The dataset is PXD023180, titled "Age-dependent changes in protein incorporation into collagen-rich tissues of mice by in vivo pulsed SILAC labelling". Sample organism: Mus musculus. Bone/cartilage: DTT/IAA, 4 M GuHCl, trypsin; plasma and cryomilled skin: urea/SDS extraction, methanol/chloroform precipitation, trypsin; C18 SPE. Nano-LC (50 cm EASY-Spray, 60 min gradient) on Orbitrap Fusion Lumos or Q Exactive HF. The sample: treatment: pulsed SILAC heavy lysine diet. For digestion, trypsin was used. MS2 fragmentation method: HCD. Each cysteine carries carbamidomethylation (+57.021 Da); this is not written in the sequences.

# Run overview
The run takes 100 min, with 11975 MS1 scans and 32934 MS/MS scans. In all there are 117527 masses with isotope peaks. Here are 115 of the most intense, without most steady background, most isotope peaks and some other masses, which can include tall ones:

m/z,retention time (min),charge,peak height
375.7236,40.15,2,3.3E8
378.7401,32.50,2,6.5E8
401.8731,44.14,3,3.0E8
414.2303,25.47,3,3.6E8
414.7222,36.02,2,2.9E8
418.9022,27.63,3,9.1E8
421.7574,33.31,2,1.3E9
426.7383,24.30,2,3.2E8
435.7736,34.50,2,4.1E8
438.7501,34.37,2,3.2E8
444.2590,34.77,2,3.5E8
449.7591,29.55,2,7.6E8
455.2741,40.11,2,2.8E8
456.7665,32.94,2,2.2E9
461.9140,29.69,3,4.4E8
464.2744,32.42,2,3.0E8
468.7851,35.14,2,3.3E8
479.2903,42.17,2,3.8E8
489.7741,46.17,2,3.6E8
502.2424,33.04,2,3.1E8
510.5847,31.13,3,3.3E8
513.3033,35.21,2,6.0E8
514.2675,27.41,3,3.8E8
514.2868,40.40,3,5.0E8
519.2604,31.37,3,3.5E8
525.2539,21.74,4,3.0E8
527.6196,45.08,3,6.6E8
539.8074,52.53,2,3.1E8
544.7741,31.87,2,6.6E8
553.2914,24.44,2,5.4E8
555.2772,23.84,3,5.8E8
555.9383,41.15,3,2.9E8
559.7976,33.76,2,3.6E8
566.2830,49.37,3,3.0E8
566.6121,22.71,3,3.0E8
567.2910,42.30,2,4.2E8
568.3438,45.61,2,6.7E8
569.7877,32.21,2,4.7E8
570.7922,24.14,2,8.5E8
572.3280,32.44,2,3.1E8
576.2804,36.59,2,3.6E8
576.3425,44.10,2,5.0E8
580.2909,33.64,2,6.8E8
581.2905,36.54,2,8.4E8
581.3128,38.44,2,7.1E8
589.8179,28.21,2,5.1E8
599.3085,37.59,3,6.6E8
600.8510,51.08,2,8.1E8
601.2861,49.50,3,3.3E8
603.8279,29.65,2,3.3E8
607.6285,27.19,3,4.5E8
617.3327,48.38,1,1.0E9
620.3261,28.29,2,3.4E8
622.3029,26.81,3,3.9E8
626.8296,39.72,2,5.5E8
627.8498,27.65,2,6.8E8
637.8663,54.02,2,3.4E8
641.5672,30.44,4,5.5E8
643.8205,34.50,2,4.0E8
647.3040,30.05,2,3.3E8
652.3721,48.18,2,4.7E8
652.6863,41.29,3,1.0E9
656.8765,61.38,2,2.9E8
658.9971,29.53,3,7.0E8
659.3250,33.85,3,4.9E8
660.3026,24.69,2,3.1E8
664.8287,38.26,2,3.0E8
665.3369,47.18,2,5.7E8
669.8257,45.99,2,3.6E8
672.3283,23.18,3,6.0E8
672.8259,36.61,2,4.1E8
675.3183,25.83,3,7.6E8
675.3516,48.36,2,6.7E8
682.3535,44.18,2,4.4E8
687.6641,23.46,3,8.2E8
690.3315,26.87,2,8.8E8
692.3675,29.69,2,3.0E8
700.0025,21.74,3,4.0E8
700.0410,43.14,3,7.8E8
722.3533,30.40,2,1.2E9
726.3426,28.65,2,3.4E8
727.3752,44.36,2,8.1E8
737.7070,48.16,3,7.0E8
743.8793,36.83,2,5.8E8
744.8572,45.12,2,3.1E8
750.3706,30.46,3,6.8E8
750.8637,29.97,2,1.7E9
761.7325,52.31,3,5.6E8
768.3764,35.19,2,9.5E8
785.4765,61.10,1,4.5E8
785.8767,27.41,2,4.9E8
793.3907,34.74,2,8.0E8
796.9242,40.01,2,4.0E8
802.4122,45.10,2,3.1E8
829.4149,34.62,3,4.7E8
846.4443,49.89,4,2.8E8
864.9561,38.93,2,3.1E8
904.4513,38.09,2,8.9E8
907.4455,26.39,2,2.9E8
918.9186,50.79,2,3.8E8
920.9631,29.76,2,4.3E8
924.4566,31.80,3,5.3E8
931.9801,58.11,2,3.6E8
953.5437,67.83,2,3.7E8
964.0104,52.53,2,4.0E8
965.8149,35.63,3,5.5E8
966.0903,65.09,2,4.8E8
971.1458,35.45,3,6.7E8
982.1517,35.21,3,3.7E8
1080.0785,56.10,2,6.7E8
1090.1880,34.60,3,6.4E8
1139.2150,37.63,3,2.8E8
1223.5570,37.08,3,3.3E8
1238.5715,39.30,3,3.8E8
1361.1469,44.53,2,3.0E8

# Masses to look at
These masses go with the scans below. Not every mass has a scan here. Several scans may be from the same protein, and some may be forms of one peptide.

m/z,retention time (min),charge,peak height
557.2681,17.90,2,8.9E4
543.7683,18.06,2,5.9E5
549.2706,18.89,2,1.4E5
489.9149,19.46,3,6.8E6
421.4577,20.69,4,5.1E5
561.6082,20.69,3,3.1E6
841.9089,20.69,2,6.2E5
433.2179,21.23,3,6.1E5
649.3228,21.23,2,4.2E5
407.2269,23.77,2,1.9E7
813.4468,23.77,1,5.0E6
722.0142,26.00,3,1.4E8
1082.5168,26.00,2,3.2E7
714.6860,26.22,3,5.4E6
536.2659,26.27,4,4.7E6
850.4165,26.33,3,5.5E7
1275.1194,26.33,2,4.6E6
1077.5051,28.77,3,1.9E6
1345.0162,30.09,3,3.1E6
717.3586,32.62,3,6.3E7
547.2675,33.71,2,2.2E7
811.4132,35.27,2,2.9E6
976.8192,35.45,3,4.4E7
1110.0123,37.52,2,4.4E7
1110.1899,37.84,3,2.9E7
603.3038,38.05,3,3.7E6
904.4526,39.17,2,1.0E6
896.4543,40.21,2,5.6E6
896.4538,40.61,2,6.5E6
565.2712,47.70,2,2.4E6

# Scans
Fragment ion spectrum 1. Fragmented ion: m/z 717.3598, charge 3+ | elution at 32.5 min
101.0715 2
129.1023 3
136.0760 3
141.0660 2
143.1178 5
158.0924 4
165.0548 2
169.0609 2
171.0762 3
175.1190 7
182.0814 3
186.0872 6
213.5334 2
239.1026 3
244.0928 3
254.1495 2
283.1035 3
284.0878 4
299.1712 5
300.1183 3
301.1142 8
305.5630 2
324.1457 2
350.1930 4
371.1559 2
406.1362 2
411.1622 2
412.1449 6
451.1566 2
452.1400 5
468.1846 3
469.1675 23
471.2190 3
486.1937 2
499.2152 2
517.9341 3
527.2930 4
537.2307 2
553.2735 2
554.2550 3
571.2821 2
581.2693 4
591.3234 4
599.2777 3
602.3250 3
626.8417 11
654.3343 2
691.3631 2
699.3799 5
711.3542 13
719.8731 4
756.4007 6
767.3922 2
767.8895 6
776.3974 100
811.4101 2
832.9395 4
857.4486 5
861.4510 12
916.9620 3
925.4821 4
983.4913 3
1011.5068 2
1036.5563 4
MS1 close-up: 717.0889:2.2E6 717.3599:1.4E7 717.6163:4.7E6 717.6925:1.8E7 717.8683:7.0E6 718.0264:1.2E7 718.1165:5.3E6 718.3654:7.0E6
Best hit: QGDQGIP[Oxidation]GEAGAP[Oxidation]GLVGPRGER - moderate
Protein: Collagen alpha-1(II) chain (Col2a1, P28481), if the peptide is right
Fragment annotation:
776.3974 → y16^2+
469.1675 → b5-NH3
711.3542 → p-H2O^3+
861.4510 → y18^2+
626.8417 → y13^2+
301.1142 → b3
175.1190 → y1
412.1449 → b4-NH3
186.0872 → b2
767.8895 → y16-NH3^2+
299.1712 → int QGI
527.2930 → y10^2+
591.3234 → y12^2+
284.0878 → b3-NH3
925.4821 → y19^2+
832.9395 → y17^2+
158.0924 → a2
581.2693 → b6-H2O
719.8731 → y15^2+
1036.5563 → y10-NH3
171.0762 → int P[Oxidation]G
468.1846 → b5-H2O
300.1183 → int P[Oxidation]GE
283.1035 → b3-H2O
599.2777 → b6
244.0928 → int DQ
916.9620 → y19-NH3^2+
254.1495 → int VGP
691.3631 → y14^2+
101.0715 → a1
571.2821 → a6
371.1559 → int P[Oxidation]GEA
411.1622 → b4-H2O
499.2152 → int P[Oxidation]GEAGA
1011.5068 → y21^2+
486.1937 → b5
767.3922 → y16-H2O^2+
169.0609 → b2-NH3
654.3343 → y6-NH3

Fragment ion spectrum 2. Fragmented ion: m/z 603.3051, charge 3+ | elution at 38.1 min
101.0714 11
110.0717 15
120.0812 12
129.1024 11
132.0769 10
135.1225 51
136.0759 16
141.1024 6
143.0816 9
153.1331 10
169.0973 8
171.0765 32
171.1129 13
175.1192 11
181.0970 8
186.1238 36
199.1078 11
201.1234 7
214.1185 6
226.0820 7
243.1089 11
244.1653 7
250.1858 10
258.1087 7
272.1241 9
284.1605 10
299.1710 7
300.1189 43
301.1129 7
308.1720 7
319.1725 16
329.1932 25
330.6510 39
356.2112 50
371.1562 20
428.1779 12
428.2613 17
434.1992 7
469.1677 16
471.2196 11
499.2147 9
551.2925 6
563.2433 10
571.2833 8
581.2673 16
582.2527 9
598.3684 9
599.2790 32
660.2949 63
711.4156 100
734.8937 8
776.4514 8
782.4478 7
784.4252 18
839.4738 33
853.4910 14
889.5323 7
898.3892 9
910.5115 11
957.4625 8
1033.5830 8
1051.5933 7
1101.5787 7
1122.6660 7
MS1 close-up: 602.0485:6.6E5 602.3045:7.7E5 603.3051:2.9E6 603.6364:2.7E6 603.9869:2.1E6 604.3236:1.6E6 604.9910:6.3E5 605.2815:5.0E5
Best hit: QGDQGIP[Oxidation]GEAGAP[Oxidation]GLVGPR - moderate
Protein: Collagen alpha-1(II) chain (Col2a1, P28481), if the peptide is right
Fragment annotation:
711.4156 → y7
356.2112 → y7^2+
300.1189 → int P[Oxidation]GE
839.4738 → y9
599.2790 → b6
329.1932 → y3
371.1562 → int P[Oxidation]GEA
428.2613 → y4
469.1677 → b5-NH3
581.2673 → b6-H2O
428.1779 → int P[Oxidation]GEAG
910.5115 → y10
175.1192 → y1
101.0714 → a1
284.1605 → int GIP[Oxidation]
598.3684 → y6
582.2527 → b6-NH3
898.3892 → b9
499.2147 → int P[Oxidation]GEAGA
571.2833 → a6
258.1087 → int GEA
299.1710 → int QGI
301.1129 → b3
782.4478 → y8

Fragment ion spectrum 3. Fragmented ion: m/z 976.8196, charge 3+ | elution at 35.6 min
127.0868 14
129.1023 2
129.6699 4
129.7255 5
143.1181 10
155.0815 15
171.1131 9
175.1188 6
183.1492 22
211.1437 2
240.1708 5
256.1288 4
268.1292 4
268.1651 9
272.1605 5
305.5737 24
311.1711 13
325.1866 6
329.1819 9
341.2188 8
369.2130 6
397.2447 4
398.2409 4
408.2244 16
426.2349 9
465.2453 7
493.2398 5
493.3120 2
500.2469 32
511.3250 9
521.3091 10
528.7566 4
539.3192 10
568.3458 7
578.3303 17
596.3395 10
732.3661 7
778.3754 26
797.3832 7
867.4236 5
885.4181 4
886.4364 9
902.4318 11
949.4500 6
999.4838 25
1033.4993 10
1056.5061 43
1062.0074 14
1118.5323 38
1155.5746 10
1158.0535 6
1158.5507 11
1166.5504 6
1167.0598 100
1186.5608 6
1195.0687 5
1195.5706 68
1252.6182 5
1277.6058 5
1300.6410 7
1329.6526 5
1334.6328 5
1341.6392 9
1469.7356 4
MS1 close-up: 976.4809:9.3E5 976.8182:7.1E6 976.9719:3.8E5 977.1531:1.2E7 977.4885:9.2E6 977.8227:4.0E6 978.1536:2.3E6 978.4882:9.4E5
Best hit: GLTGPIGPP[Oxidation]GPAGANGEKGEVGPP[Oxidation]GPSGSTGAR - moderate
Protein: Collagen alpha-1(II) chain (Col2a1, P28481), if the peptide is right
Fragment annotation:
1167.0598 → y26^2+
1195.5706 → y27^2+
1056.5061 → y12
1118.5323 → y25^2+
500.2469 → y11^2+
999.4838 → y11
183.1492 → int PI-CO
578.3303 → b7-H2O
408.2244 → b5-H2O
155.0815 → int GP
1062.0074 → y24^2+
127.0868 → int GP-CO
311.1711 → b4-H2O
902.4318 → y10
1158.5507 → y26-NH3^2+
143.1181 → a2
1155.5746 → y13
521.3091 → b6-H2O
539.3192 → b6
596.3395 → b7
1033.4993 → y23^2+
426.2349 → b5
268.1651 → int GPI
329.1819 → b4
171.1131 → b2
886.4364 → y30^3+
511.3250 → a6
1341.6392 → y15
732.3661 → y8
1300.6410 → y29^2+
568.3458 → a7
1158.0535 → y26-H2O^2+
325.1866 → int GPIG
949.4500 → y21^2+
369.2130 → int LTGP
175.1188 → y1
1186.5608 → y27-H2O^2+
272.1605 → b3
493.2398 → int PP[Oxidation]GPAG
1469.7356 → y16
268.1292 → int GPP[Oxidation]
885.4181 → y19^2+
398.2409 → a5
528.7566 → y12^2+
256.1288 → int TGP
211.1437 → int PI

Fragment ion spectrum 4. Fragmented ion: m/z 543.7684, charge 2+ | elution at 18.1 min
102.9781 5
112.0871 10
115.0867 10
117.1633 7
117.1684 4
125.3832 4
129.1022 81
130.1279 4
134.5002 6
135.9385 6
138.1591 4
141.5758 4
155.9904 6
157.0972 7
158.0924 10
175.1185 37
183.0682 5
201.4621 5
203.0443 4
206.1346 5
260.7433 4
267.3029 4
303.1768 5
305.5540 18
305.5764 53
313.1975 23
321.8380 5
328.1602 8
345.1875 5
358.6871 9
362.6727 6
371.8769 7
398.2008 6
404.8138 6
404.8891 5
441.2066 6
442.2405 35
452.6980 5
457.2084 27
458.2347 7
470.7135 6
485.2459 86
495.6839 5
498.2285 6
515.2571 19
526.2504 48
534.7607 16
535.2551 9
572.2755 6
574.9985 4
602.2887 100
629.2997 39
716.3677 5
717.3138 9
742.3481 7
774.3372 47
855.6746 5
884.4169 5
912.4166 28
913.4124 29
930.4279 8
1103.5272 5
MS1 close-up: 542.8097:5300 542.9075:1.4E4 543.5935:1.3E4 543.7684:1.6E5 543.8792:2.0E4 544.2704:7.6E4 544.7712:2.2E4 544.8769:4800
Best hit: GVRGDSGP[Oxidation]P[Oxidation]GR - moderate
Protein: Collagen alpha-1(II) chain (Col2a1, P28481), if the peptide is right
Fragment annotation:
602.2887 → y6
485.2459 → b5
129.1022 → a2
774.3372 → y8
629.2997 → b7
175.1185 → y1
913.4124 → y9-NH3
912.4166 → b10
457.2084 → y9-NH3^2+
313.1975 → b3
515.2571 → y5
534.7607 → p-H2O^2+
112.0871 → immonium R-NH3
158.0924 → y1-NH3
717.3138 → y7
535.2551 → p-NH3^2+
328.1602 → y3-NH3
157.0972 → b2
742.3481 → b8
458.2347 → y4
498.2285 → y5-NH3
441.2066 → y4-NH3
362.6727 → b8-H2O^2+
572.2755 → b6
884.4169 → a10
345.1875 → y3

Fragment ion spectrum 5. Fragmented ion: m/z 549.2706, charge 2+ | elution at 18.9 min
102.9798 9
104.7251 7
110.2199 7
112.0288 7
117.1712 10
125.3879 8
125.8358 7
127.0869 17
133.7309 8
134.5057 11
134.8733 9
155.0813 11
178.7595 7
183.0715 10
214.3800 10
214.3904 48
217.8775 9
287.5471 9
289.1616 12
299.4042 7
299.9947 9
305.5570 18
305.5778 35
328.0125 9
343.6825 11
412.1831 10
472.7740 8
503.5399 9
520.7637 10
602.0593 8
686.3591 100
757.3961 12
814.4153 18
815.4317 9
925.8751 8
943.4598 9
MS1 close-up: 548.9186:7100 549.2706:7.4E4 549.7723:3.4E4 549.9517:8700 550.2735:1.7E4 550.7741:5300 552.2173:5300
Best hit: GPEGAPGKDGGR - very high
Protein: Collagen alpha-1(II) chain (Col2a1, P28481)
Fragment annotation:
686.3591 → y7
814.4153 → y9
127.0869 → a2
757.3961 → y8
289.1616 → y3
155.0813 → b2
343.6825 → y7^2+
520.7637 → y11^2+
412.1831 → b5
943.4598 → y10

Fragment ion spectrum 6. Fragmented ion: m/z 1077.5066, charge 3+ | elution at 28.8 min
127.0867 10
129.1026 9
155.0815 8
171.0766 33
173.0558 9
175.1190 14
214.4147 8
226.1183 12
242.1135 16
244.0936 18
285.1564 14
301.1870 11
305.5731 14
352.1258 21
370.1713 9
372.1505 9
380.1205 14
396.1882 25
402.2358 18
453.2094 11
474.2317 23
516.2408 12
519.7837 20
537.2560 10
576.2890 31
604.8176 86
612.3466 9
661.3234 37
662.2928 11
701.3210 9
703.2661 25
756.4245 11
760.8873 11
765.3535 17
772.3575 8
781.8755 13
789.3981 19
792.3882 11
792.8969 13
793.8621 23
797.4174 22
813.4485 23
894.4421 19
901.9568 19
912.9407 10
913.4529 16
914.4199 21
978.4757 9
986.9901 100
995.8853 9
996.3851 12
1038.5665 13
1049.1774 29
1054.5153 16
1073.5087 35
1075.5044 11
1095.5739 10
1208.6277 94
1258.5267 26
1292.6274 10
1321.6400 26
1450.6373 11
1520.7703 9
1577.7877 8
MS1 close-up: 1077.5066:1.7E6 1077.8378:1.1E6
Best hit: no reliable match

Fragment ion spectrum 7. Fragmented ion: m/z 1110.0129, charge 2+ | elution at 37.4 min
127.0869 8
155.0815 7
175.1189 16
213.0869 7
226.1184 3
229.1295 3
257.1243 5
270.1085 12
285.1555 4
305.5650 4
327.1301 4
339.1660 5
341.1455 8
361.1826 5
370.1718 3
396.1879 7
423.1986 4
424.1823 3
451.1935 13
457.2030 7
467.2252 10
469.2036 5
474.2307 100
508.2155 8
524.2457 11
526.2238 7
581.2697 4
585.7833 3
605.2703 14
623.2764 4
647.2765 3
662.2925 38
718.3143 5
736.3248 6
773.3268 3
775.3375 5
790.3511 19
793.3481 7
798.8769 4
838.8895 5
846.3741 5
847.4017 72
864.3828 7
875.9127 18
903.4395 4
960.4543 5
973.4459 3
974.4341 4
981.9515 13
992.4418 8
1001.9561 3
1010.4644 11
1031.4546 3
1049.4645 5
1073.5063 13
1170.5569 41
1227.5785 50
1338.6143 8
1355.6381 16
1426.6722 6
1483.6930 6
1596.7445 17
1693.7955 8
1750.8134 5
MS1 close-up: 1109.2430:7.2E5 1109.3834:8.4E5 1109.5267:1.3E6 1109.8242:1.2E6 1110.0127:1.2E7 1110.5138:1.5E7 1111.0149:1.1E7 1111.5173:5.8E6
Best hit: GAAGPDGPP[Oxidation]GAQGPP[Oxidation]GLQGMP[Oxidation]GER - high
Protein: Collagen alpha-1(II) chain (Col2a1, P28481)
Fragment annotation:
474.2307 → y4
847.4017 → y17^2+
1227.5785 → y12
1170.5569 → y11
662.2925 → y6
790.3511 → y7
875.9127 → y18^2+
1596.7445 → y16
175.1189 → y1
1355.6381 → y13
605.2703 → y5
1073.5063 → y10
451.1935 → b6-H2O
981.9515 → y20^2+
270.1085 → int GPD
1010.4644 → y21^2+
524.2457 → int PP[Oxidation]GAQG
467.2252 → int PP[Oxidation]GAQ
508.2155 → b7-H2O
992.4418 → b12
1338.6143 → y13-NH3
1693.7955 → y17
341.1455 → int AGPD
127.0869 → int GP-CO
155.0815 → int GP
457.2030 → y4-NH3
864.3828 → b11
213.0869 → int PD
526.2238 → b7
793.3481 → b10
396.1879 → int QGPP[Oxidation]
1426.6722 → y14
736.3248 → b9
1483.6930 → y15
1049.4645 → b13
775.3375 → b10-H2O
469.2036 → b6
846.3741 → b11-H2O
257.1243 → b4
1750.8134 → y18
838.8895 → y17-NH3^2+
960.4543 → y9
361.1826 → y3
339.1660 → int PP[Oxidation]GA
718.3143 → b9-H2O
623.2764 → b8
974.4341 → b12-H2O
798.8769 → y16^2+
327.1301 → int GPDG
903.4395 → y8
229.1295 → a4
773.3268 → y7-NH3
226.1184 → int AGP
370.1718 → int P[Oxidation]GAQ
973.4459 → y20-NH3^2+
1031.4546 → b13-H2O
1001.9561 → y21-NH3^2+

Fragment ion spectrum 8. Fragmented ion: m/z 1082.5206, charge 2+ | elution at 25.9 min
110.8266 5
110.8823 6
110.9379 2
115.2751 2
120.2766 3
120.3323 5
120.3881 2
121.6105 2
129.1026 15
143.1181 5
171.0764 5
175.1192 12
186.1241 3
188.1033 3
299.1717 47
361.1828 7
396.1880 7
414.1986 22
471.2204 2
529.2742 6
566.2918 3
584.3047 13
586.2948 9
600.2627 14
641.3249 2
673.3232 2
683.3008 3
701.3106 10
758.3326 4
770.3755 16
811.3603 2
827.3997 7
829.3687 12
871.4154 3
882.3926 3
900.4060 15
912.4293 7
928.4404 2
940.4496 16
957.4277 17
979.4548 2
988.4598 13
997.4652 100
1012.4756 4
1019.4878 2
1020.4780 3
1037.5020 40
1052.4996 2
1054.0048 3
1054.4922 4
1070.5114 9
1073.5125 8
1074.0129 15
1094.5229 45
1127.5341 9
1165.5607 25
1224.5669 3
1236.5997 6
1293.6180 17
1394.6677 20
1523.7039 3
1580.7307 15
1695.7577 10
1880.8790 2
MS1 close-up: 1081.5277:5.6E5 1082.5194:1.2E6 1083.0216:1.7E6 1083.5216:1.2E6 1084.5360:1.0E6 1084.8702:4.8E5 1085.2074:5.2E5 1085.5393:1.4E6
Best hit: GLP[Oxidation]GKDGETGAAGPP[Oxidation]GPSGPAGER - high
Protein: Collagen alpha-1(II) chain (Col2a1, P28481)
Fragment annotation:
997.4652 → y22^2+
299.1717 → int P[Oxidation]GK
1094.5229 → y12
1037.5020 → y11
1165.5607 → y13
414.1986 → int P[Oxidation]GKD
1394.6677 → b16
1293.6180 → y15
770.3755 → b8
940.4496 → y10
1074.0129 → p-NH3^2+
1580.7307 → y18
600.2627 → int P[Oxidation]GKDGE
988.4598 → y22-H2O^2+
584.3047 → b6
175.1192 → y1
1695.7577 → y19
1070.5114 → b12
1127.5341 → b13
586.2948 → y6
1073.5125 → p-H2O^2+
912.4293 → y20^2+
361.1828 → y3
827.3997 → y9
1236.5997 → y14
529.2742 → y5
143.1181 → a2
171.0764 → int P[Oxidation]G
186.1241 → int GK
871.4154 → b9
1054.0048 → y23^2+
566.2918 → b6-H2O
1523.7039 → y17
1020.4780 → y11-NH3
1019.4878 → y11-H2O
471.2204 → int P[Oxidation]GKDG
1052.4996 → b12-H2O
928.4404 → b10
641.3249 → b7
1880.8790 → y21
673.3232 → y7

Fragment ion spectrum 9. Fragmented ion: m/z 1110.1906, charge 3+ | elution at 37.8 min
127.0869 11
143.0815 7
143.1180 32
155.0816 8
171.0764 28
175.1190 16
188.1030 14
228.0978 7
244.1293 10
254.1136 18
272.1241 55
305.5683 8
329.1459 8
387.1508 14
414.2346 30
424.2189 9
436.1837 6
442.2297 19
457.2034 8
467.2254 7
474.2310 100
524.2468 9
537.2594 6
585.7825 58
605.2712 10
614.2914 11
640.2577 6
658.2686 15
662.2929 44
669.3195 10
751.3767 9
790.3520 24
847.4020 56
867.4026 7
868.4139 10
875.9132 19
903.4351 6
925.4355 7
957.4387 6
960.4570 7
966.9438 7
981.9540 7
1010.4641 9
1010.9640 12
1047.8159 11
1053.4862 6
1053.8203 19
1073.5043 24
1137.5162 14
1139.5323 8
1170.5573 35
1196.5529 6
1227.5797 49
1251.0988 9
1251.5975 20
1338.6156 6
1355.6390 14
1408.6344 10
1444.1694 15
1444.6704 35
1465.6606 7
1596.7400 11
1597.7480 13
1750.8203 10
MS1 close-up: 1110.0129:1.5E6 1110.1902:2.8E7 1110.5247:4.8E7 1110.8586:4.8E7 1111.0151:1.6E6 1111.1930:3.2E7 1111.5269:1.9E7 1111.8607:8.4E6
Against scan 7, this peptide measures about 1109.54 Da heavier. The peaks in common include scan 7's y12, y13, y16, y17^2+, y18, y18^2+, y20^2+ and y21^2+.
Best hit: GLP[Oxidation]GTP[Oxidation]GTDGPKGAAGPDGPP[Oxidation]GAQGPP[Oxidation]GLQGMP[Oxidation]GER - moderate
Protein: Collagen alpha-1(II) chain (Col2a1, P28481), if the peptide is right
Fragment annotation:
474.2310 → y4
585.7825 → y11^2+
847.4020 → y17^2+
272.1241 → int P[Oxidation]GT
1227.5797 → y12
662.2929 → y6
1170.5573 → y11
1444.6704 → y31^2+ M+1
143.1180 → a2
414.2346 → a5
171.0764 → int P[Oxidation]G
1073.5043 → y10
790.3520 → y7
1251.5975 → y27^2+ M+1
875.9132 → y18^2+
442.2297 → b5
1053.8203 → y34^3+ M+1
254.1136 → int P[Oxidation]GT-H2O
175.1190 → y1
1444.1694 → y31^2+
387.1508 → int P[Oxidation]GTD
1355.6390 → y13
1597.7480 → y16 M+1
1010.9640 → y21^2+ M+1
1596.7400 → y16
614.2914 → y12^2+
127.0869 → int GP-CO
1750.8203 → y18
669.3195 → y13-H2O^2+
605.2712 → y5
1251.0988 → y27^2+
424.2189 → b5-H2O
1010.4641 → y21^2+
524.2468 → int PP[Oxidation]GAQG
155.0816 → int GP
329.1459 → int GTP[Oxidation]G
457.2034 → y4-NH3
467.2254 → int PP[Oxidation]GAQ
143.0815 → int AA
960.4570 → y9
867.4026 → y18-NH3^2+
981.9540 → y20^2+
903.4351 → y8
537.2594 → y10^2+
1053.4862 → y34^3+
1338.6156 → y13-NH3

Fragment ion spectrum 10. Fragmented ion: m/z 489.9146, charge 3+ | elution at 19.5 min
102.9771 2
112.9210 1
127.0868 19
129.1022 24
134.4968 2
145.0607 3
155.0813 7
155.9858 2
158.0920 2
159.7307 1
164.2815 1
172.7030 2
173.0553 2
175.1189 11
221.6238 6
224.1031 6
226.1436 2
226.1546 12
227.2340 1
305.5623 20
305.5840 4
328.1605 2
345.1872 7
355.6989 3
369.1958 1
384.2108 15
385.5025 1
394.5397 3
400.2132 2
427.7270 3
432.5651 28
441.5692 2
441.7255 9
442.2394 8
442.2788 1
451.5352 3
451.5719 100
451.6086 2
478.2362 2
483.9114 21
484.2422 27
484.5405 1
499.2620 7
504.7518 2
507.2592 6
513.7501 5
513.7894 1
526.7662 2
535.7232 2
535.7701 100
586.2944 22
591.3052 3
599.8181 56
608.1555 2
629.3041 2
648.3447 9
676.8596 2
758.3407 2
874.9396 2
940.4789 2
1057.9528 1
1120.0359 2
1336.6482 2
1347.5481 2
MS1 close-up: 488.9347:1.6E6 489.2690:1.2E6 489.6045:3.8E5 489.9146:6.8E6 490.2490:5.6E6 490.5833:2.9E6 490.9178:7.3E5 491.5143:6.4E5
Best hit: DGPKGVRGDSGPP[Oxidation]GR - moderate
Protein: Collagen alpha-1(II) chain (Col2a1, P28481), if the peptide is right
Fragment annotation:
451.5719 → y14^3+
535.7701 → y11^2+
599.8181 → y12^2+
432.5651 → y13^3+
484.2422 → p-NH3^3+
586.2944 → y6
483.9114 → p-H2O^3+
127.0868 → int GP-CO
384.2108 → b8^2+
226.1546 → int PK
175.1189 → y1
441.7255 → b9^2+
648.3447 → y13^2+
442.2394 → y4
345.1872 → y3
499.2620 → y5
155.0813 → int GP
221.6238 → y4^2+
507.2592 → y10^2+
513.7501 → b11^2+
145.0607 → a2
591.3052 → y12-NH3^2+
355.6989 → b7^2+
400.2132 → y12^3+
526.7662 → y11-H2O^2+
158.0920 → y1-NH3
173.0553 → b2
676.8596 → y14^2+
328.1605 → y3-NH3
758.3407 → y8

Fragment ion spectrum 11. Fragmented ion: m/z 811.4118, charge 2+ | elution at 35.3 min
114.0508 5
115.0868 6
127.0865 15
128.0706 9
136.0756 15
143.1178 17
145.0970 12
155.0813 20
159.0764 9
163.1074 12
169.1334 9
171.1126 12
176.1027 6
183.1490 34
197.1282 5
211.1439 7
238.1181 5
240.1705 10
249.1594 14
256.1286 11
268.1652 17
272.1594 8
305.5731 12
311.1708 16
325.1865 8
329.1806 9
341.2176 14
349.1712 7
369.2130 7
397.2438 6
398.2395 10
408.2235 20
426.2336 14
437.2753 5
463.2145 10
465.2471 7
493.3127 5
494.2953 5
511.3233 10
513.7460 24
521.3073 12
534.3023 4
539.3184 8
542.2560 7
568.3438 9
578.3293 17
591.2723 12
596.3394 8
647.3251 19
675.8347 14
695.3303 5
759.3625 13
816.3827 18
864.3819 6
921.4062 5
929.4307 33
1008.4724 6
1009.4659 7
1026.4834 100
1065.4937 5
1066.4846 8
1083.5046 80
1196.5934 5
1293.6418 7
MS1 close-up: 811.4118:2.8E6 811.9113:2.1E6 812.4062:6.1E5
Best hit: unknown

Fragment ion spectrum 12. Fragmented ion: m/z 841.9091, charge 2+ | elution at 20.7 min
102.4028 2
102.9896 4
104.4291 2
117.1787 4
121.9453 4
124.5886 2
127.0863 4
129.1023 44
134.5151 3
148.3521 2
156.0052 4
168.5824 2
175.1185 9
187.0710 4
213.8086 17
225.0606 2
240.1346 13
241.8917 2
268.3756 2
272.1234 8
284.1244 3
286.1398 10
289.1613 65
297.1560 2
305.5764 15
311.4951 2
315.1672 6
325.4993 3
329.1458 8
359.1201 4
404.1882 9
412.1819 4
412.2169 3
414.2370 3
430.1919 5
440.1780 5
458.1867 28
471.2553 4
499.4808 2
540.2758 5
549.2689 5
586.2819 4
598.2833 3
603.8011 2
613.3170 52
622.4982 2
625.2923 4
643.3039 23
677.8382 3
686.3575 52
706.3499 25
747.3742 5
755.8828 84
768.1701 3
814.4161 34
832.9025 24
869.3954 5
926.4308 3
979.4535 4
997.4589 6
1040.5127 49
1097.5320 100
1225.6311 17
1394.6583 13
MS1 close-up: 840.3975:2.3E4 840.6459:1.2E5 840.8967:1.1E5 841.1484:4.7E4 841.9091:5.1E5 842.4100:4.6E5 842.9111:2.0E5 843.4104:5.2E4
Compared with scan 5, the neutral mass is about 585.28 Da heavier. The peaks in common include that scan's y3, y7 and y9. Moved by the same mass: scan 5's b5 to 997.4589 (b11 here).
Best hit: GDVGEKGPEGAPGKDGGR - very high
Protein: Collagen alpha-1(II) chain (Col2a1, P28481)
Fragment annotation:
1097.5320 → y12
755.8828 → y16^2+
289.1613 → y3
613.3170 → y13^2+
686.3575 → y7
1040.5127 → y11
814.4161 → y9
458.1867 → b5
706.3499 → y15^2+
832.9025 → p-H2O^2+
643.3039 → b7
1225.6311 → y13
1394.6583 → b15
286.1398 → int VGE
404.1882 → y4
175.1185 → y1
272.1234 → b3
329.1458 → b4
997.4589 → b11
315.1672 → int GEK
549.2689 → y12^2+
440.1780 → b5-H2O
430.1919 → a5
869.3954 → b9
747.3742 → y16-NH3^2+
979.4535 → b11-H2O
187.0710 → int GE
586.2819 → b6
625.2923 → b7-H2O
414.2370 → int VGEK
677.8382 → y14^2+
412.2169 → int EKGP
284.1244 → int GPE
297.1560 → int GEK-H2O

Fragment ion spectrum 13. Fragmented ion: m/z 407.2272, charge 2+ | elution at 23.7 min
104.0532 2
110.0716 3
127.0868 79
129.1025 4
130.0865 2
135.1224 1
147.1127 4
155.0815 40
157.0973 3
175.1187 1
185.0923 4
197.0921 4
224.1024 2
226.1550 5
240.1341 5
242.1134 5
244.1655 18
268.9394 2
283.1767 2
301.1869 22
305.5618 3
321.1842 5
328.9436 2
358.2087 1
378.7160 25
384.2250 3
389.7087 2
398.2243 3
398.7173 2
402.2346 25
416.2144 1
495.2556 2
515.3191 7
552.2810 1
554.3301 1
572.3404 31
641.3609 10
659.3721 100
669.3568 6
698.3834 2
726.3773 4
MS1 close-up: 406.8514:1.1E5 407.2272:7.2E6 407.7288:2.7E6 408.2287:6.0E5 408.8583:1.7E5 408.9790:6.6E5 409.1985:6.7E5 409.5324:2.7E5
Best hit: GPSGLTGPK - very high
Protein: Collagen alpha-1(II) chain (Col2a1, P28481)
Fragment annotation:
659.3721 → y7
127.0868 → a2
155.0815 → b2
572.3404 → y6
378.7160 → y8^2+
402.2346 → y4
301.1869 → y3
244.1655 → y2
641.3609 → y7-H2O
515.3191 → y5
321.1842 → y7-H2O^2+
242.1134 → b3
226.1550 → y2-H2O
129.1025 → y1-H2O
147.1127 → y1
185.0923 → int PS
384.2250 → y4-H2O
157.0973 → int PS-CO
398.2243 → p-H2O^2+
224.1024 → b3-H2O
283.1767 → y3-H2O
398.7173 → p-NH3^2+
130.0865 → y1-NH3
495.2556 → b6-H2O
552.2810 → b7-H2O
554.3301 → y6-H2O

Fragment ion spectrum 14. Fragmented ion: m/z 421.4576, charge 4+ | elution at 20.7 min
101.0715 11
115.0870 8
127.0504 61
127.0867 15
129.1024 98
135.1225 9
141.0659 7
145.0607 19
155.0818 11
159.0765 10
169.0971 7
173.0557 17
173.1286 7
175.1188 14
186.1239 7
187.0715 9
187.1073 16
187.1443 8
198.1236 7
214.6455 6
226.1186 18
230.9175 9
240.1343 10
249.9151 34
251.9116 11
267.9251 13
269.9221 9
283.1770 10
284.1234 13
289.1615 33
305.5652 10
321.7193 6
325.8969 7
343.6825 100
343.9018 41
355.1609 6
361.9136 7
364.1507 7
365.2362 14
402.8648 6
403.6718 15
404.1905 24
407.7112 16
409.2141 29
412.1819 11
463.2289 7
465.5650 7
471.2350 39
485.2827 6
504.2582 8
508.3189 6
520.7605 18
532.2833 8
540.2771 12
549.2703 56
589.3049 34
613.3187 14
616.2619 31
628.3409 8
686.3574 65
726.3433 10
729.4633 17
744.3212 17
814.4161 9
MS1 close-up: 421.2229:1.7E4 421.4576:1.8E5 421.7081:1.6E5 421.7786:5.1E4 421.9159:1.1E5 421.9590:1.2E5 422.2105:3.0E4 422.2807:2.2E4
The same neutral mass as scan 12, at another charge and at about the same time. The peaks in common include that scan's y1, y3, y4, y7, y9, y12^2+ and y13^2+.
Best hit: GDVGEKGPEGAPGKDGGR - very high
Protein: Collagen alpha-1(II) chain (Col2a1, P28481)
Fragment annotation:
343.6825 → y7^2+
686.3574 → y7
549.2703 → y12^2+
471.2350 → y15^3+
589.3049 → y6
289.1615 → y3
409.2141 → y13^3+
404.1905 → y4
145.0607 → a2
226.1186 → int GAP
520.7605 → y11^2+
173.0557 → b2
407.7112 → y9^2+
127.0867 → int GP-CO
175.1188 → y1
613.3187 → y13^2+
284.1234 → int GPE
155.0818 → int GP
726.3433 → b16^2+
159.0765 → int GE-CO
283.1770 → int KGP
814.4161 → y9
187.0715 → int GE
532.2833 → y5
504.2582 → y16^3+
463.2289 → y10-H2O^2+
186.1239 → int KG
169.0971 → int AP
355.1609 → int PEGA

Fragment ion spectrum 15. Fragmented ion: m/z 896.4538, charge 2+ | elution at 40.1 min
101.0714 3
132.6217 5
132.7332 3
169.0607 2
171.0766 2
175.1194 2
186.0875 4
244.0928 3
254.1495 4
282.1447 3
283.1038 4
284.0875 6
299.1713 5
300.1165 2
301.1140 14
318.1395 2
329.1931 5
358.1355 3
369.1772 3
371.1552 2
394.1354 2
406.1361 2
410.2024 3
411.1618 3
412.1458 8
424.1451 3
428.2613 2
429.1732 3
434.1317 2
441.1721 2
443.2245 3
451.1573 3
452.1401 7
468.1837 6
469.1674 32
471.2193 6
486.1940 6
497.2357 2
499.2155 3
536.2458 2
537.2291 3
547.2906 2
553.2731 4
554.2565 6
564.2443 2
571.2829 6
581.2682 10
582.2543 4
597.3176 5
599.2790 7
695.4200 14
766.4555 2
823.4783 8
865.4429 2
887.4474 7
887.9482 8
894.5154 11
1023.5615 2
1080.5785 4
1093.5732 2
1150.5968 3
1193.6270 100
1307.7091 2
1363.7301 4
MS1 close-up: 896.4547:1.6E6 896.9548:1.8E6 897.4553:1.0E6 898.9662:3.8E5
Best hit: QGDQGIP[Oxidation]GEAGAPGLVGPR - high
Protein: Collagen alpha-1(II) chain (Col2a1, P28481)
Fragment annotation:
1193.6270 → y13
469.1674 → b5-NH3
695.4200 → y7
301.1140 → b3
894.5154 → y10
581.2682 → b6-H2O
887.9482 → p-H2O^2+ M+1
412.1458 → b4-NH3
823.4783 → y9
887.4474 → p-H2O^2+
599.2790 → b6
468.1837 → b5-H2O
571.2829 → a6
486.1940 → b5
284.0875 → b3-NH3
299.1713 → int QGI
597.3176 → y13^2+
329.1931 → y3
254.1495 → int VGP
186.0875 → b2
582.2543 → b6-NH3
1363.7301 → y15
283.1038 → b3-H2O
1080.5785 → y12
101.0714 → a1
429.1732 → b4
499.2155 → int P[Oxidation]GEAGA
358.1355 → int GDQG
411.1618 → b4-H2O
244.0928 → int DQ
300.1165 → int P[Oxidation]GE
171.0766 → int P[Oxidation]G
371.1552 → int P[Oxidation]GEA
428.2613 → y4
169.0607 → b2-NH3
1023.5615 → y11
175.1194 → y1
766.4555 → y8

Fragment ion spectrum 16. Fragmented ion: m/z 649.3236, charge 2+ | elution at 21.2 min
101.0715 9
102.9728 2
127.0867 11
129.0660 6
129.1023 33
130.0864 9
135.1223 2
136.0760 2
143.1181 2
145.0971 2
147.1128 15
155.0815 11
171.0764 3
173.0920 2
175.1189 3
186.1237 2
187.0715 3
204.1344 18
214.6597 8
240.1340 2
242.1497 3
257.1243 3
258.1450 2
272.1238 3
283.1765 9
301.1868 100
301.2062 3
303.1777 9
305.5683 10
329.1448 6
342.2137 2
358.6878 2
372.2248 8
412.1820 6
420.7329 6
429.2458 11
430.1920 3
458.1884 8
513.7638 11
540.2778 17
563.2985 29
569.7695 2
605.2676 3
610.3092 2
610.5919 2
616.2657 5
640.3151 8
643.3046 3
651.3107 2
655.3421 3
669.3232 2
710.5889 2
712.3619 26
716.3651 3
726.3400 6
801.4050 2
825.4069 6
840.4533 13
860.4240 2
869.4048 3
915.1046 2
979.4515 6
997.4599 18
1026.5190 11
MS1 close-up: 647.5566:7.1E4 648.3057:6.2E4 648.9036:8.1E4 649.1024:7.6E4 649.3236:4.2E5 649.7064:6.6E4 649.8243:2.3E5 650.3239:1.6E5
Relative to scan 14, this peptide measures about 385.17 Da lighter. Moved by the same mass, divided by the ion's charge: that scan's y5 to 147.1128 (y1 here), y6 to 204.1344 (y2 here), y7 to 301.1868 (y3 here), y9 to 429.2458 (y5 here), y13^2+ to 420.7329 (y9^2+ here).
Best hit: GDVGEKGPEGAPGK - very high
Protein: Collagen alpha-1(II) chain (Col2a1, P28481)
Fragment annotation:
301.1868 → y3
129.1023 → y1-H2O
563.2985 → y12^2+
712.3619 → y8
204.1344 → y2
997.4599 → b11
540.2778 → y6-H2O
147.1128 → y1
840.4533 → y9
429.2458 → y5
1026.5190 → y11
155.0815 → int GP
127.0867 → int GP-CO
513.7638 → y11^2+
283.1765 → y3-H2O
101.0715 → int GA-CO
130.0864 → y1-NH3
458.1884 → b5
640.3151 → p-H2O^2+
372.2248 → y4
129.0660 → int GA
420.7329 → y9^2+
979.4515 → b11-H2O
329.1448 → b4
187.0715 → int GE
272.1238 → b3
655.3421 → y7
869.4048 → b9
643.3046 → b7
430.1920 → a5
240.1340 → int EK-H2O
258.1450 → int EK
186.1237 → y2-H2O

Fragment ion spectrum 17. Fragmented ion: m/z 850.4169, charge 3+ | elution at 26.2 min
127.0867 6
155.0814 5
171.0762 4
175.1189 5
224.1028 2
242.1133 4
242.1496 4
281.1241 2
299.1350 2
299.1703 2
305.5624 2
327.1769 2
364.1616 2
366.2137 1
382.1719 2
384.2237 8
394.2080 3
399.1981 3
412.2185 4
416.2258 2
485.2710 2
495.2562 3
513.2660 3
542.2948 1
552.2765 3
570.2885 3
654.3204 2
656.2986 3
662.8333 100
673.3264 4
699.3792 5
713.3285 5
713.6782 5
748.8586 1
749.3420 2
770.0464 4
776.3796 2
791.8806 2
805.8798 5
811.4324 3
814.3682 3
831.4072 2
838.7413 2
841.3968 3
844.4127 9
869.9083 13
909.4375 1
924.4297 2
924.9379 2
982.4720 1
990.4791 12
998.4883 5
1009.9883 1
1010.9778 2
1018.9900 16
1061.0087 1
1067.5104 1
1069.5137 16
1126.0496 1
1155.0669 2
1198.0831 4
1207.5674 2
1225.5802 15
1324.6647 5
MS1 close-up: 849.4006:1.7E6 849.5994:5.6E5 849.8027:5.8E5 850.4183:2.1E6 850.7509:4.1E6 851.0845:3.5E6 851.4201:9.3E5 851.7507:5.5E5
Best hit: GPSGLTGP[Oxidation]KGANGDP[Oxidation]GRP[Oxidation]GEP[Oxidation]GLP[Oxidation]GAR - moderate
Protein: Collagen alpha-1(II) chain (Col2a1, P28481), if the peptide is right
Fragment annotation:
662.8333 → y13^2+
1018.9900 → y21^2+
1069.5137 → y22^2+
1225.5802 → b14
869.9083 → y18^2+
990.4791 → y20^2+
844.4127 → p-H2O^3+
384.2237 → a5
127.0867 → a2
805.8798 → y16^2+
699.3792 → y7
155.0814 → b2
175.1189 → y1
998.4883 → y10
1324.6647 → y13
412.2185 → b5
242.1133 → b3
171.0762 → int GP[Oxidation]
1198.0831 → y25^2+
770.0464 → y24^3+
242.1496 → int P[Oxidation]K
495.2562 → b6-H2O
841.3968 → y17^2+
513.2660 → b6
811.4324 → b9
399.1981 → y4-NH3
394.2080 → b5-H2O
552.2765 → b7-H2O
570.2885 → b7
299.1350 → b4
1207.5674 → b14-H2O
831.4072 → y26^3+
485.2710 → a6
1010.9778 → b22^2+
224.1028 → b3-H2O
776.3796 → b17^2+
654.3204 → y13-NH3^2+
416.2258 → y4
281.1241 → b4-H2O
327.1769 → int P[Oxidation]GR
299.1703 → int GP[Oxidation]K
1061.0087 → y22-NH3^2+
1067.5104 → b23^2+
1009.9883 → y21-H2O^2+
748.8586 → y15^2+
1126.0496 → y23^2+
542.2948 → a7

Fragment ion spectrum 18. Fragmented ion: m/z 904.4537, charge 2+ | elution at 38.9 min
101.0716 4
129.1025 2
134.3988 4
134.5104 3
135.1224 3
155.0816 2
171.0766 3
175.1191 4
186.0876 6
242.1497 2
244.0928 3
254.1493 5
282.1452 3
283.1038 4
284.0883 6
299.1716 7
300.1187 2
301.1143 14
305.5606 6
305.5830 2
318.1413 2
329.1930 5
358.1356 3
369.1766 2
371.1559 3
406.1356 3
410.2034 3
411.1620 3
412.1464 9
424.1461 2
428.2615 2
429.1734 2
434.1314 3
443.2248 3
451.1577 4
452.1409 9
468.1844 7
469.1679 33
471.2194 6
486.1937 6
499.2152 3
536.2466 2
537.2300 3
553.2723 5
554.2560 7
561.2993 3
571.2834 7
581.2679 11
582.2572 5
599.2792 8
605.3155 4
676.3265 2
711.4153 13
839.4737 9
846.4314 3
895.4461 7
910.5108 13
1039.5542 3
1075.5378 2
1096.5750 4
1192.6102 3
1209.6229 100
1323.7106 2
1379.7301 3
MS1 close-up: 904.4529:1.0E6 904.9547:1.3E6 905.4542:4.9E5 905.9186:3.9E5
Against scan 15, the neutral mass is about 16.00 Da heavier. Recurring here: scan 15's b2, b3, b4, b5, b6, y1, y3 and y4. Shifted by that mass: scan 15's y7 to 711.4153, y9 to 839.4737, y10 to 910.5108, y11 to 1039.5542, y12 to 1096.5750.
Best hit: QGDQGIP[Oxidation]GEAGAP[Oxidation]GLVGPR - moderate
Protein: Collagen alpha-1(II) chain (Col2a1, P28481), if the peptide is right
Fragment annotation:
1209.6229 → y13
469.1679 → b5-NH3
301.1143 → b3
711.4153 → y7
910.5108 → y10
581.2679 → b6-H2O
412.1464 → b4-NH3
839.4737 → y9
599.2792 → b6
895.4461 → p-H2O^2+
299.1716 → int QGI
571.2834 → a6
468.1844 → b5-H2O
486.1937 → b5
284.0883 → b3-NH3
186.0876 → b2
329.1930 → y3
582.2572 → b6-NH3
254.1493 → int VGP
283.1038 → b3-H2O
175.1191 → y1
1096.5750 → y12
605.3155 → y13^2+
101.0716 → a1
244.0928 → int DQ
499.2152 → int P[Oxidation]GEAGA
1379.7301 → y15
171.0766 → int P[Oxidation]G
358.1356 → int GDQG
371.1559 → int P[Oxidation]GEA
411.1620 → b4-H2O
1039.5542 → y11
429.1734 → b4
428.2615 → y4
155.0816 → int GP
300.1187 → int P[Oxidation]GE

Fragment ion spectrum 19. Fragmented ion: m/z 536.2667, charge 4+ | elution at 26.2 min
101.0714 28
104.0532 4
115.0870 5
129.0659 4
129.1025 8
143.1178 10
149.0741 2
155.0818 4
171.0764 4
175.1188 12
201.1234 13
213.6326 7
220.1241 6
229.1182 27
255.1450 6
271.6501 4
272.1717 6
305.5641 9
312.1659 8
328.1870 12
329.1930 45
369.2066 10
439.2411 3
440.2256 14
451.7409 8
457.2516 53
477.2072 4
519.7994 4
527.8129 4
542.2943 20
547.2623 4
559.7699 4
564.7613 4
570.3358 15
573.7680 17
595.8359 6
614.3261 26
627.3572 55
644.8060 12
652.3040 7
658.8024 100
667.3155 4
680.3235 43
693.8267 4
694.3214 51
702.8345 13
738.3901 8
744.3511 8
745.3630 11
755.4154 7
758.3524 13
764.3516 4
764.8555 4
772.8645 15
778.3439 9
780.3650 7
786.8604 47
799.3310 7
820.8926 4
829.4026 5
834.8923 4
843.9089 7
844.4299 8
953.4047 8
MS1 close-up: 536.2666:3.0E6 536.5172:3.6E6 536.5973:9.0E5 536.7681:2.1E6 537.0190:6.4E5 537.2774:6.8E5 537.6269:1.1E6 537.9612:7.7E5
Best hit: GERGFP[Oxidation]GERGSP[Oxidation]GAQGLQGPR - moderate
Protein: Collagen alpha-1(II) chain (Col2a1, P28481), if the peptide is right
Fragment annotation:
658.8024 → b13^2+
627.3572 → y6
457.2516 → y4
694.3214 → b14^2+
786.8604 → b16^2+
329.1930 → y3
101.0714 → immonium Q
573.7680 → b11^2+
570.3358 → y5
440.2256 → y4-NH3
758.3524 → b15^2+
175.1188 → y1
778.3439 → b16-NH3^2+
312.1659 → y3-NH3
738.3901 → y7-NH3
755.4154 → y7
272.1717 → y2
255.1450 → y2-NH3
171.0764 → int P[Oxidation]G
564.7613 → b11-H2O^2+
129.0659 → int GA
547.2623 → b5
834.8923 → b17-NH3^2+
155.0818 → int GP
439.2411 → y4-H2O

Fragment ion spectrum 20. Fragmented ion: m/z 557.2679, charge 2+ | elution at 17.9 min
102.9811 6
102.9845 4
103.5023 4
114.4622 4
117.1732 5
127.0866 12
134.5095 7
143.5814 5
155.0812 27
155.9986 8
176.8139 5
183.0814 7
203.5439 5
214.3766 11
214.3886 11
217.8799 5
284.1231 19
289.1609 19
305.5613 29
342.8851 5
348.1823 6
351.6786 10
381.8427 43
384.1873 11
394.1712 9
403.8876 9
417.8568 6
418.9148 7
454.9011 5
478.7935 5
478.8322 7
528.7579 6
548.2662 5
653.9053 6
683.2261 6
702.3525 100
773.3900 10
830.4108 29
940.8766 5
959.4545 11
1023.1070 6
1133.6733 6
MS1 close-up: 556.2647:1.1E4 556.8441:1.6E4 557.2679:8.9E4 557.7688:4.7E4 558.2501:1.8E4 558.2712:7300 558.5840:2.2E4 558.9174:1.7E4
Relative to scan 5, the neutral mass is about 15.99 Da heavier. Shared peaks include scan 5's b2 and y3. Shifted by that mass, divided by the ion's charge: that scan's y7 to 702.3525, y7^2+ to 351.6786, y8 to 773.3900, y9 to 830.4108, y10 to 959.4545.
Best hit: GPEGAP[Oxidation]GKDGGR - moderate
Protein: Collagen alpha-1(II) chain (Col2a1, P28481), if the peptide is right
Fragment annotation:
702.3525 → y7
830.4108 → y9
155.0812 → b2
284.1231 → b3
289.1609 → y3
127.0866 → a2
959.4545 → y10
351.6786 → y7^2+
773.3900 → y8
394.1712 → b5-H2O
528.7579 → y11^2+
548.2662 → p-H2O^2+

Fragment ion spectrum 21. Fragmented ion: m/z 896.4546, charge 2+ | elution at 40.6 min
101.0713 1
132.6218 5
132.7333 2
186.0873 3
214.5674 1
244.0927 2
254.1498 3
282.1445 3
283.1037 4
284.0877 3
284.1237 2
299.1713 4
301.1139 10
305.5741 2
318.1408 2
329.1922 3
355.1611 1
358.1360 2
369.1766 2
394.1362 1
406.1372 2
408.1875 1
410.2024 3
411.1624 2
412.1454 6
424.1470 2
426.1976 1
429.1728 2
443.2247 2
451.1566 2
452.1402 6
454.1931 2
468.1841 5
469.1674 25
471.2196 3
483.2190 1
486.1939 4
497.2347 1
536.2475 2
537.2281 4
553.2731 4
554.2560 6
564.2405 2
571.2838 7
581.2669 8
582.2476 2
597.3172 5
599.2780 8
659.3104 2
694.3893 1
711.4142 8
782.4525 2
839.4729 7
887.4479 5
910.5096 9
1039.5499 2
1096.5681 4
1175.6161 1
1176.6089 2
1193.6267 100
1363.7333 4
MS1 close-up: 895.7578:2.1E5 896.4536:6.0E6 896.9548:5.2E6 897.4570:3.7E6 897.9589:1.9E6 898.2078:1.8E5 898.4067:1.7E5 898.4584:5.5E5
The same precursor as scan 15 and at about the same time. A modification may sit on another residue here, which would move the fragments between the two sites. Recurring here: scan 15's b3, b4, b5, b6, y3, y13, y13^2+ and y15.
Best hit: QGDQGIPGEAGAP[Oxidation]GLVGPR - moderate
Protein: Collagen alpha-1(II) chain (Col2a1, P28481), if the peptide is right
Fragment annotation:
1193.6267 → y13
469.1674 → b5-NH3
301.1139 → b3
910.5096 → y10
711.4142 → y7
581.2669 → b6-H2O
599.2780 → b6
571.2838 → a6
839.4729 → y9
412.1454 → b4-NH3
887.4479 → p-H2O^2+
468.1841 → b5-H2O
597.3172 → y13^2+
486.1939 → b5
299.1713 → int QGI
1363.7333 → y15
1096.5681 → y12
283.1037 → b3-H2O
329.1922 → y3
284.0877 → b3-NH3
254.1498 → int VGP
186.0873 → b2
582.2476 → b6-NH3
358.1360 → int GDQG
429.1728 → b4
244.0927 → int DQ
1176.6089 → y13-NH3
1039.5499 → y11
782.4525 → y8
284.1237 → int PGE
411.1624 → b4-H2O
483.2190 → int PGEAGA
101.0713 → a1
355.1611 → int PGEA
694.3893 → y7-NH3
1175.6161 → y13-H2O

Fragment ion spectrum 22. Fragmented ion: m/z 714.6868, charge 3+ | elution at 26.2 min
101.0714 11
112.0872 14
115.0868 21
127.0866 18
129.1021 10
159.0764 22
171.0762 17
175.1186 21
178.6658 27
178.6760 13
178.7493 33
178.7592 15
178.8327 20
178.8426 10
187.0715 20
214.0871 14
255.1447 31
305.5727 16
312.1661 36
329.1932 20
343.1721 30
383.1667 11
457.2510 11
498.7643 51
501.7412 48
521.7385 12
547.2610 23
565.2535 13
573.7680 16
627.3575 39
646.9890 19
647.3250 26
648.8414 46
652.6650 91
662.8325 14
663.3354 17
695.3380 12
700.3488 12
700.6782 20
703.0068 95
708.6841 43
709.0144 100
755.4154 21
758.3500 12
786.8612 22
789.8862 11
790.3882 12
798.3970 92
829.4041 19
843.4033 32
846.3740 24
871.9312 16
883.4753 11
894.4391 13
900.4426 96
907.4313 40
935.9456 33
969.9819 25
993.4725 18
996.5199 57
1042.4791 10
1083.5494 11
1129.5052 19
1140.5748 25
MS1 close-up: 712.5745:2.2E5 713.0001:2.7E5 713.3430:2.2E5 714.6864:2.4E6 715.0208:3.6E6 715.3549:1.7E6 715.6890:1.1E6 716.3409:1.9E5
Best hit: GERGFP[Oxidation]GERGSP[Oxidation]GAQGLQGPR - moderate
Protein: Collagen alpha-1(II) chain (Col2a1, P28481), if the peptide is right
Fragment annotation:
709.0144 → p-NH3^3+
900.4426 → y18^2+
798.3970 → y16^2+
652.6650 → y19^3+
996.5199 → y10
498.7643 → y10^2+
501.7412 → b9^2+
648.8414 → y13^2+
708.6841 → p-H2O^3+
907.4313 → b18^2+
627.3575 → y6
312.1661 → y3-NH3
935.9456 → b19^2+
843.4033 → b17^2+
255.1447 → y2-NH3
343.1721 → b3
1140.5748 → y12
969.9819 → y19-NH3^2+
846.3740 → b8
547.2610 → b5
786.8612 → b16^2+
159.0764 → a2
175.1186 → y1
755.4154 → y7
187.0715 → b2
329.1932 → y3
1129.5052 → b11-NH3
171.0762 → int P[Oxidation]G
871.9312 → y17^2+
573.7680 → b11^2+
112.0872 → immonium R-NH3
565.2535 → b11-NH3^2+
790.3882 → y16-NH3^2+ M+1
758.3500 → b15^2+
521.7385 → b10-NH3^2+
383.1667 → b4-NH3
457.2510 → y4
101.0714 → immonium Q
789.8862 → y16-NH3^2+
1083.5494 → y11
883.4753 → y9
1042.4791 → b10-NH3

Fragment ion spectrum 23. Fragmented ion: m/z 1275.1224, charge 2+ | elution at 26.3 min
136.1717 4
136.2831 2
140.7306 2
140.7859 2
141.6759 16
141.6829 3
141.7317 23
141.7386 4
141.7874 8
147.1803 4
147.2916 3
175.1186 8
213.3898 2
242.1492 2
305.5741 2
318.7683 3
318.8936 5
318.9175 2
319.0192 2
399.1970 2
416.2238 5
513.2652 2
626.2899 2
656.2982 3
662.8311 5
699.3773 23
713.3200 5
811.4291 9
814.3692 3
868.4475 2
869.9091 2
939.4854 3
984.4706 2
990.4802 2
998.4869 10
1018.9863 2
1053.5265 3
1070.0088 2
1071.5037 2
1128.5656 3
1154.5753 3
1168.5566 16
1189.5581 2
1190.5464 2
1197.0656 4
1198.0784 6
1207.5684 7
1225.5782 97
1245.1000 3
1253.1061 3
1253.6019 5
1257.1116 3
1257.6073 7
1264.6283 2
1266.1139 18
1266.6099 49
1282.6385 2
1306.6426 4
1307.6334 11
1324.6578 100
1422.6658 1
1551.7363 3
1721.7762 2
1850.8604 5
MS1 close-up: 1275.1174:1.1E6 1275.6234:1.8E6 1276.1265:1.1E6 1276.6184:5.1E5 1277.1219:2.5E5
Best hit: GPSGLTGP[Oxidation]KGANGDP[Oxidation]GRP[Oxidation]GEP[Oxidation]GLP[Oxidation]GAR - moderate
Protein: Collagen alpha-1(II) chain (Col2a1, P28481), if the peptide is right
Fragment annotation:
1324.6578 → y13
1225.5782 → b14
1266.6099 → p-NH3^2+
699.3773 → y7
1266.1139 → p-H2O^2+
1307.6334 → y13-NH3
998.4869 → y10
811.4291 → b9
175.1186 → y1
1207.5684 → b14-H2O
1198.0784 → y25^2+
416.2238 → y4
662.8311 → y13^2+
1850.8604 → b20
1306.6426 → y13-H2O
939.4854 → b11
1551.7363 → b17
1053.5265 → b12
1018.9863 → y21^2+
990.4802 → y20^2+
399.1970 → y4-NH3
626.2899 → int P[Oxidation]GRP[Oxidation]GE
1189.5581 → y25-NH3^2+
242.1492 → int P[Oxidation]K
868.4475 → b10
869.9091 → y18^2+
513.2652 → b6
1721.7762 → y18-NH3
1422.6658 → y14-NH3

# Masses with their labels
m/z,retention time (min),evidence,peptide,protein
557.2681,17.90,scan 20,GPEGAP[Oxidation]GKDGGR (uncertain),"Col2a1, if the peptide is right"
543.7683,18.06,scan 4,GVRGDSGP[Oxidation]P[Oxidation]GR (uncertain),"Col2a1, if the peptide is right"
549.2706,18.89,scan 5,GPEGAPGKDGGR,Col2a1
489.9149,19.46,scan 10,DGPKGVRGDSGPP[Oxidation]GR (uncertain),"Col2a1, if the peptide is right"
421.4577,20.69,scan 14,GDVGEKGPEGAPGKDGGR,Col2a1
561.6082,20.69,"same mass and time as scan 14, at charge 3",GDVGEKGPEGAPGKDGGR,Col2a1
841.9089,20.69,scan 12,GDVGEKGPEGAPGKDGGR,Col2a1
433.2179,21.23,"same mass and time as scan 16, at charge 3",GDVGEKGPEGAPGK,Col2a1
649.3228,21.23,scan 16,GDVGEKGPEGAPGK,Col2a1
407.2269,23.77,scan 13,GPSGLTGPK,Col2a1
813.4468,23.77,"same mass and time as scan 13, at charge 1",GPSGLTGPK,Col2a1
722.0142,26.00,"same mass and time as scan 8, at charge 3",GLP[Oxidation]GKDGETGAAGPP[Oxidation]GPSGPAGER,Col2a1
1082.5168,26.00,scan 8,GLP[Oxidation]GKDGETGAAGPP[Oxidation]GPSGPAGER,Col2a1
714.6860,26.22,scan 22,GERGFP[Oxidation]GERGSP[Oxidation]GAQGLQGPR (uncertain),"Col2a1, if the peptide is right"
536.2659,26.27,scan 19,GERGFP[Oxidation]GERGSP[Oxidation]GAQGLQGPR (uncertain),"Col2a1, if the peptide is right"
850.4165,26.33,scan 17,GPSGLTGP[Oxidation]KGANGDP[Oxidation]GRP[Oxidation]GEP[Oxidation]GLP[Oxidation]GAR (uncertain),"Col2a1, if the peptide is right"
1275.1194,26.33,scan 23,GPSGLTGP[Oxidation]KGANGDP[Oxidation]GRP[Oxidation]GEP[Oxidation]GLP[Oxidation]GAR (uncertain),"Col2a1, if the peptide is right"
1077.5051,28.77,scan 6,unassigned,-
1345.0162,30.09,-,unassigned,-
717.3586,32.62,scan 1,QGDQGIP[Oxidation]GEAGAP[Oxidation]GLVGPRGER (uncertain),"Col2a1, if the peptide is right"
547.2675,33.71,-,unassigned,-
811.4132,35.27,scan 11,unassigned,-
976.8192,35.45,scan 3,GLTGPIGPP[Oxidation]GPAGANGEKGEVGPP[Oxidation]GPSGSTGAR (uncertain),"Col2a1, if the peptide is right"
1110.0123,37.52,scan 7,GAAGPDGPP[Oxidation]GAQGPP[Oxidation]GLQGMP[Oxidation]GER,Col2a1
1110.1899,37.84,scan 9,GLP[Oxidation]GTP[Oxidation]GTDGPKGAAGPDGPP[Oxidation]GAQGPP[Oxidation]GLQGMP[Oxidation]GER (uncertain),"Col2a1, if the peptide is right"
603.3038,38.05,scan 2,QGDQGIP[Oxidation]GEAGAP[Oxidation]GLVGPR (uncertain),"Col2a1, if the peptide is right"
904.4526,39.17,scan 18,QGDQGIP[Oxidation]GEAGAP[Oxidation]GLVGPR (uncertain),"Col2a1, if the peptide is right"
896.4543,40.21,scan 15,QGDQGIP[Oxidation]GEAGAPGLVGPR,Col2a1
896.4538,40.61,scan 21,QGDQGIPGEAGAP[Oxidation]GLVGPR (uncertain),"Col2a1, if the peptide is right"
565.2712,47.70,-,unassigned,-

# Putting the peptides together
- Scans 5, 7, 8, 12, 13, 14, 15 and 16: 7 peptides of Collagen alpha-1(II) chain (Col2a1, P28481). These scans cover residues 534-542, 630-653, 680-698, 732-755 and 768-785 of its 1487 residues. Scans 1, 2, 3, 4, 9, 10, 17, 18, 19, 20, 21, 22 and 23 may belong here too.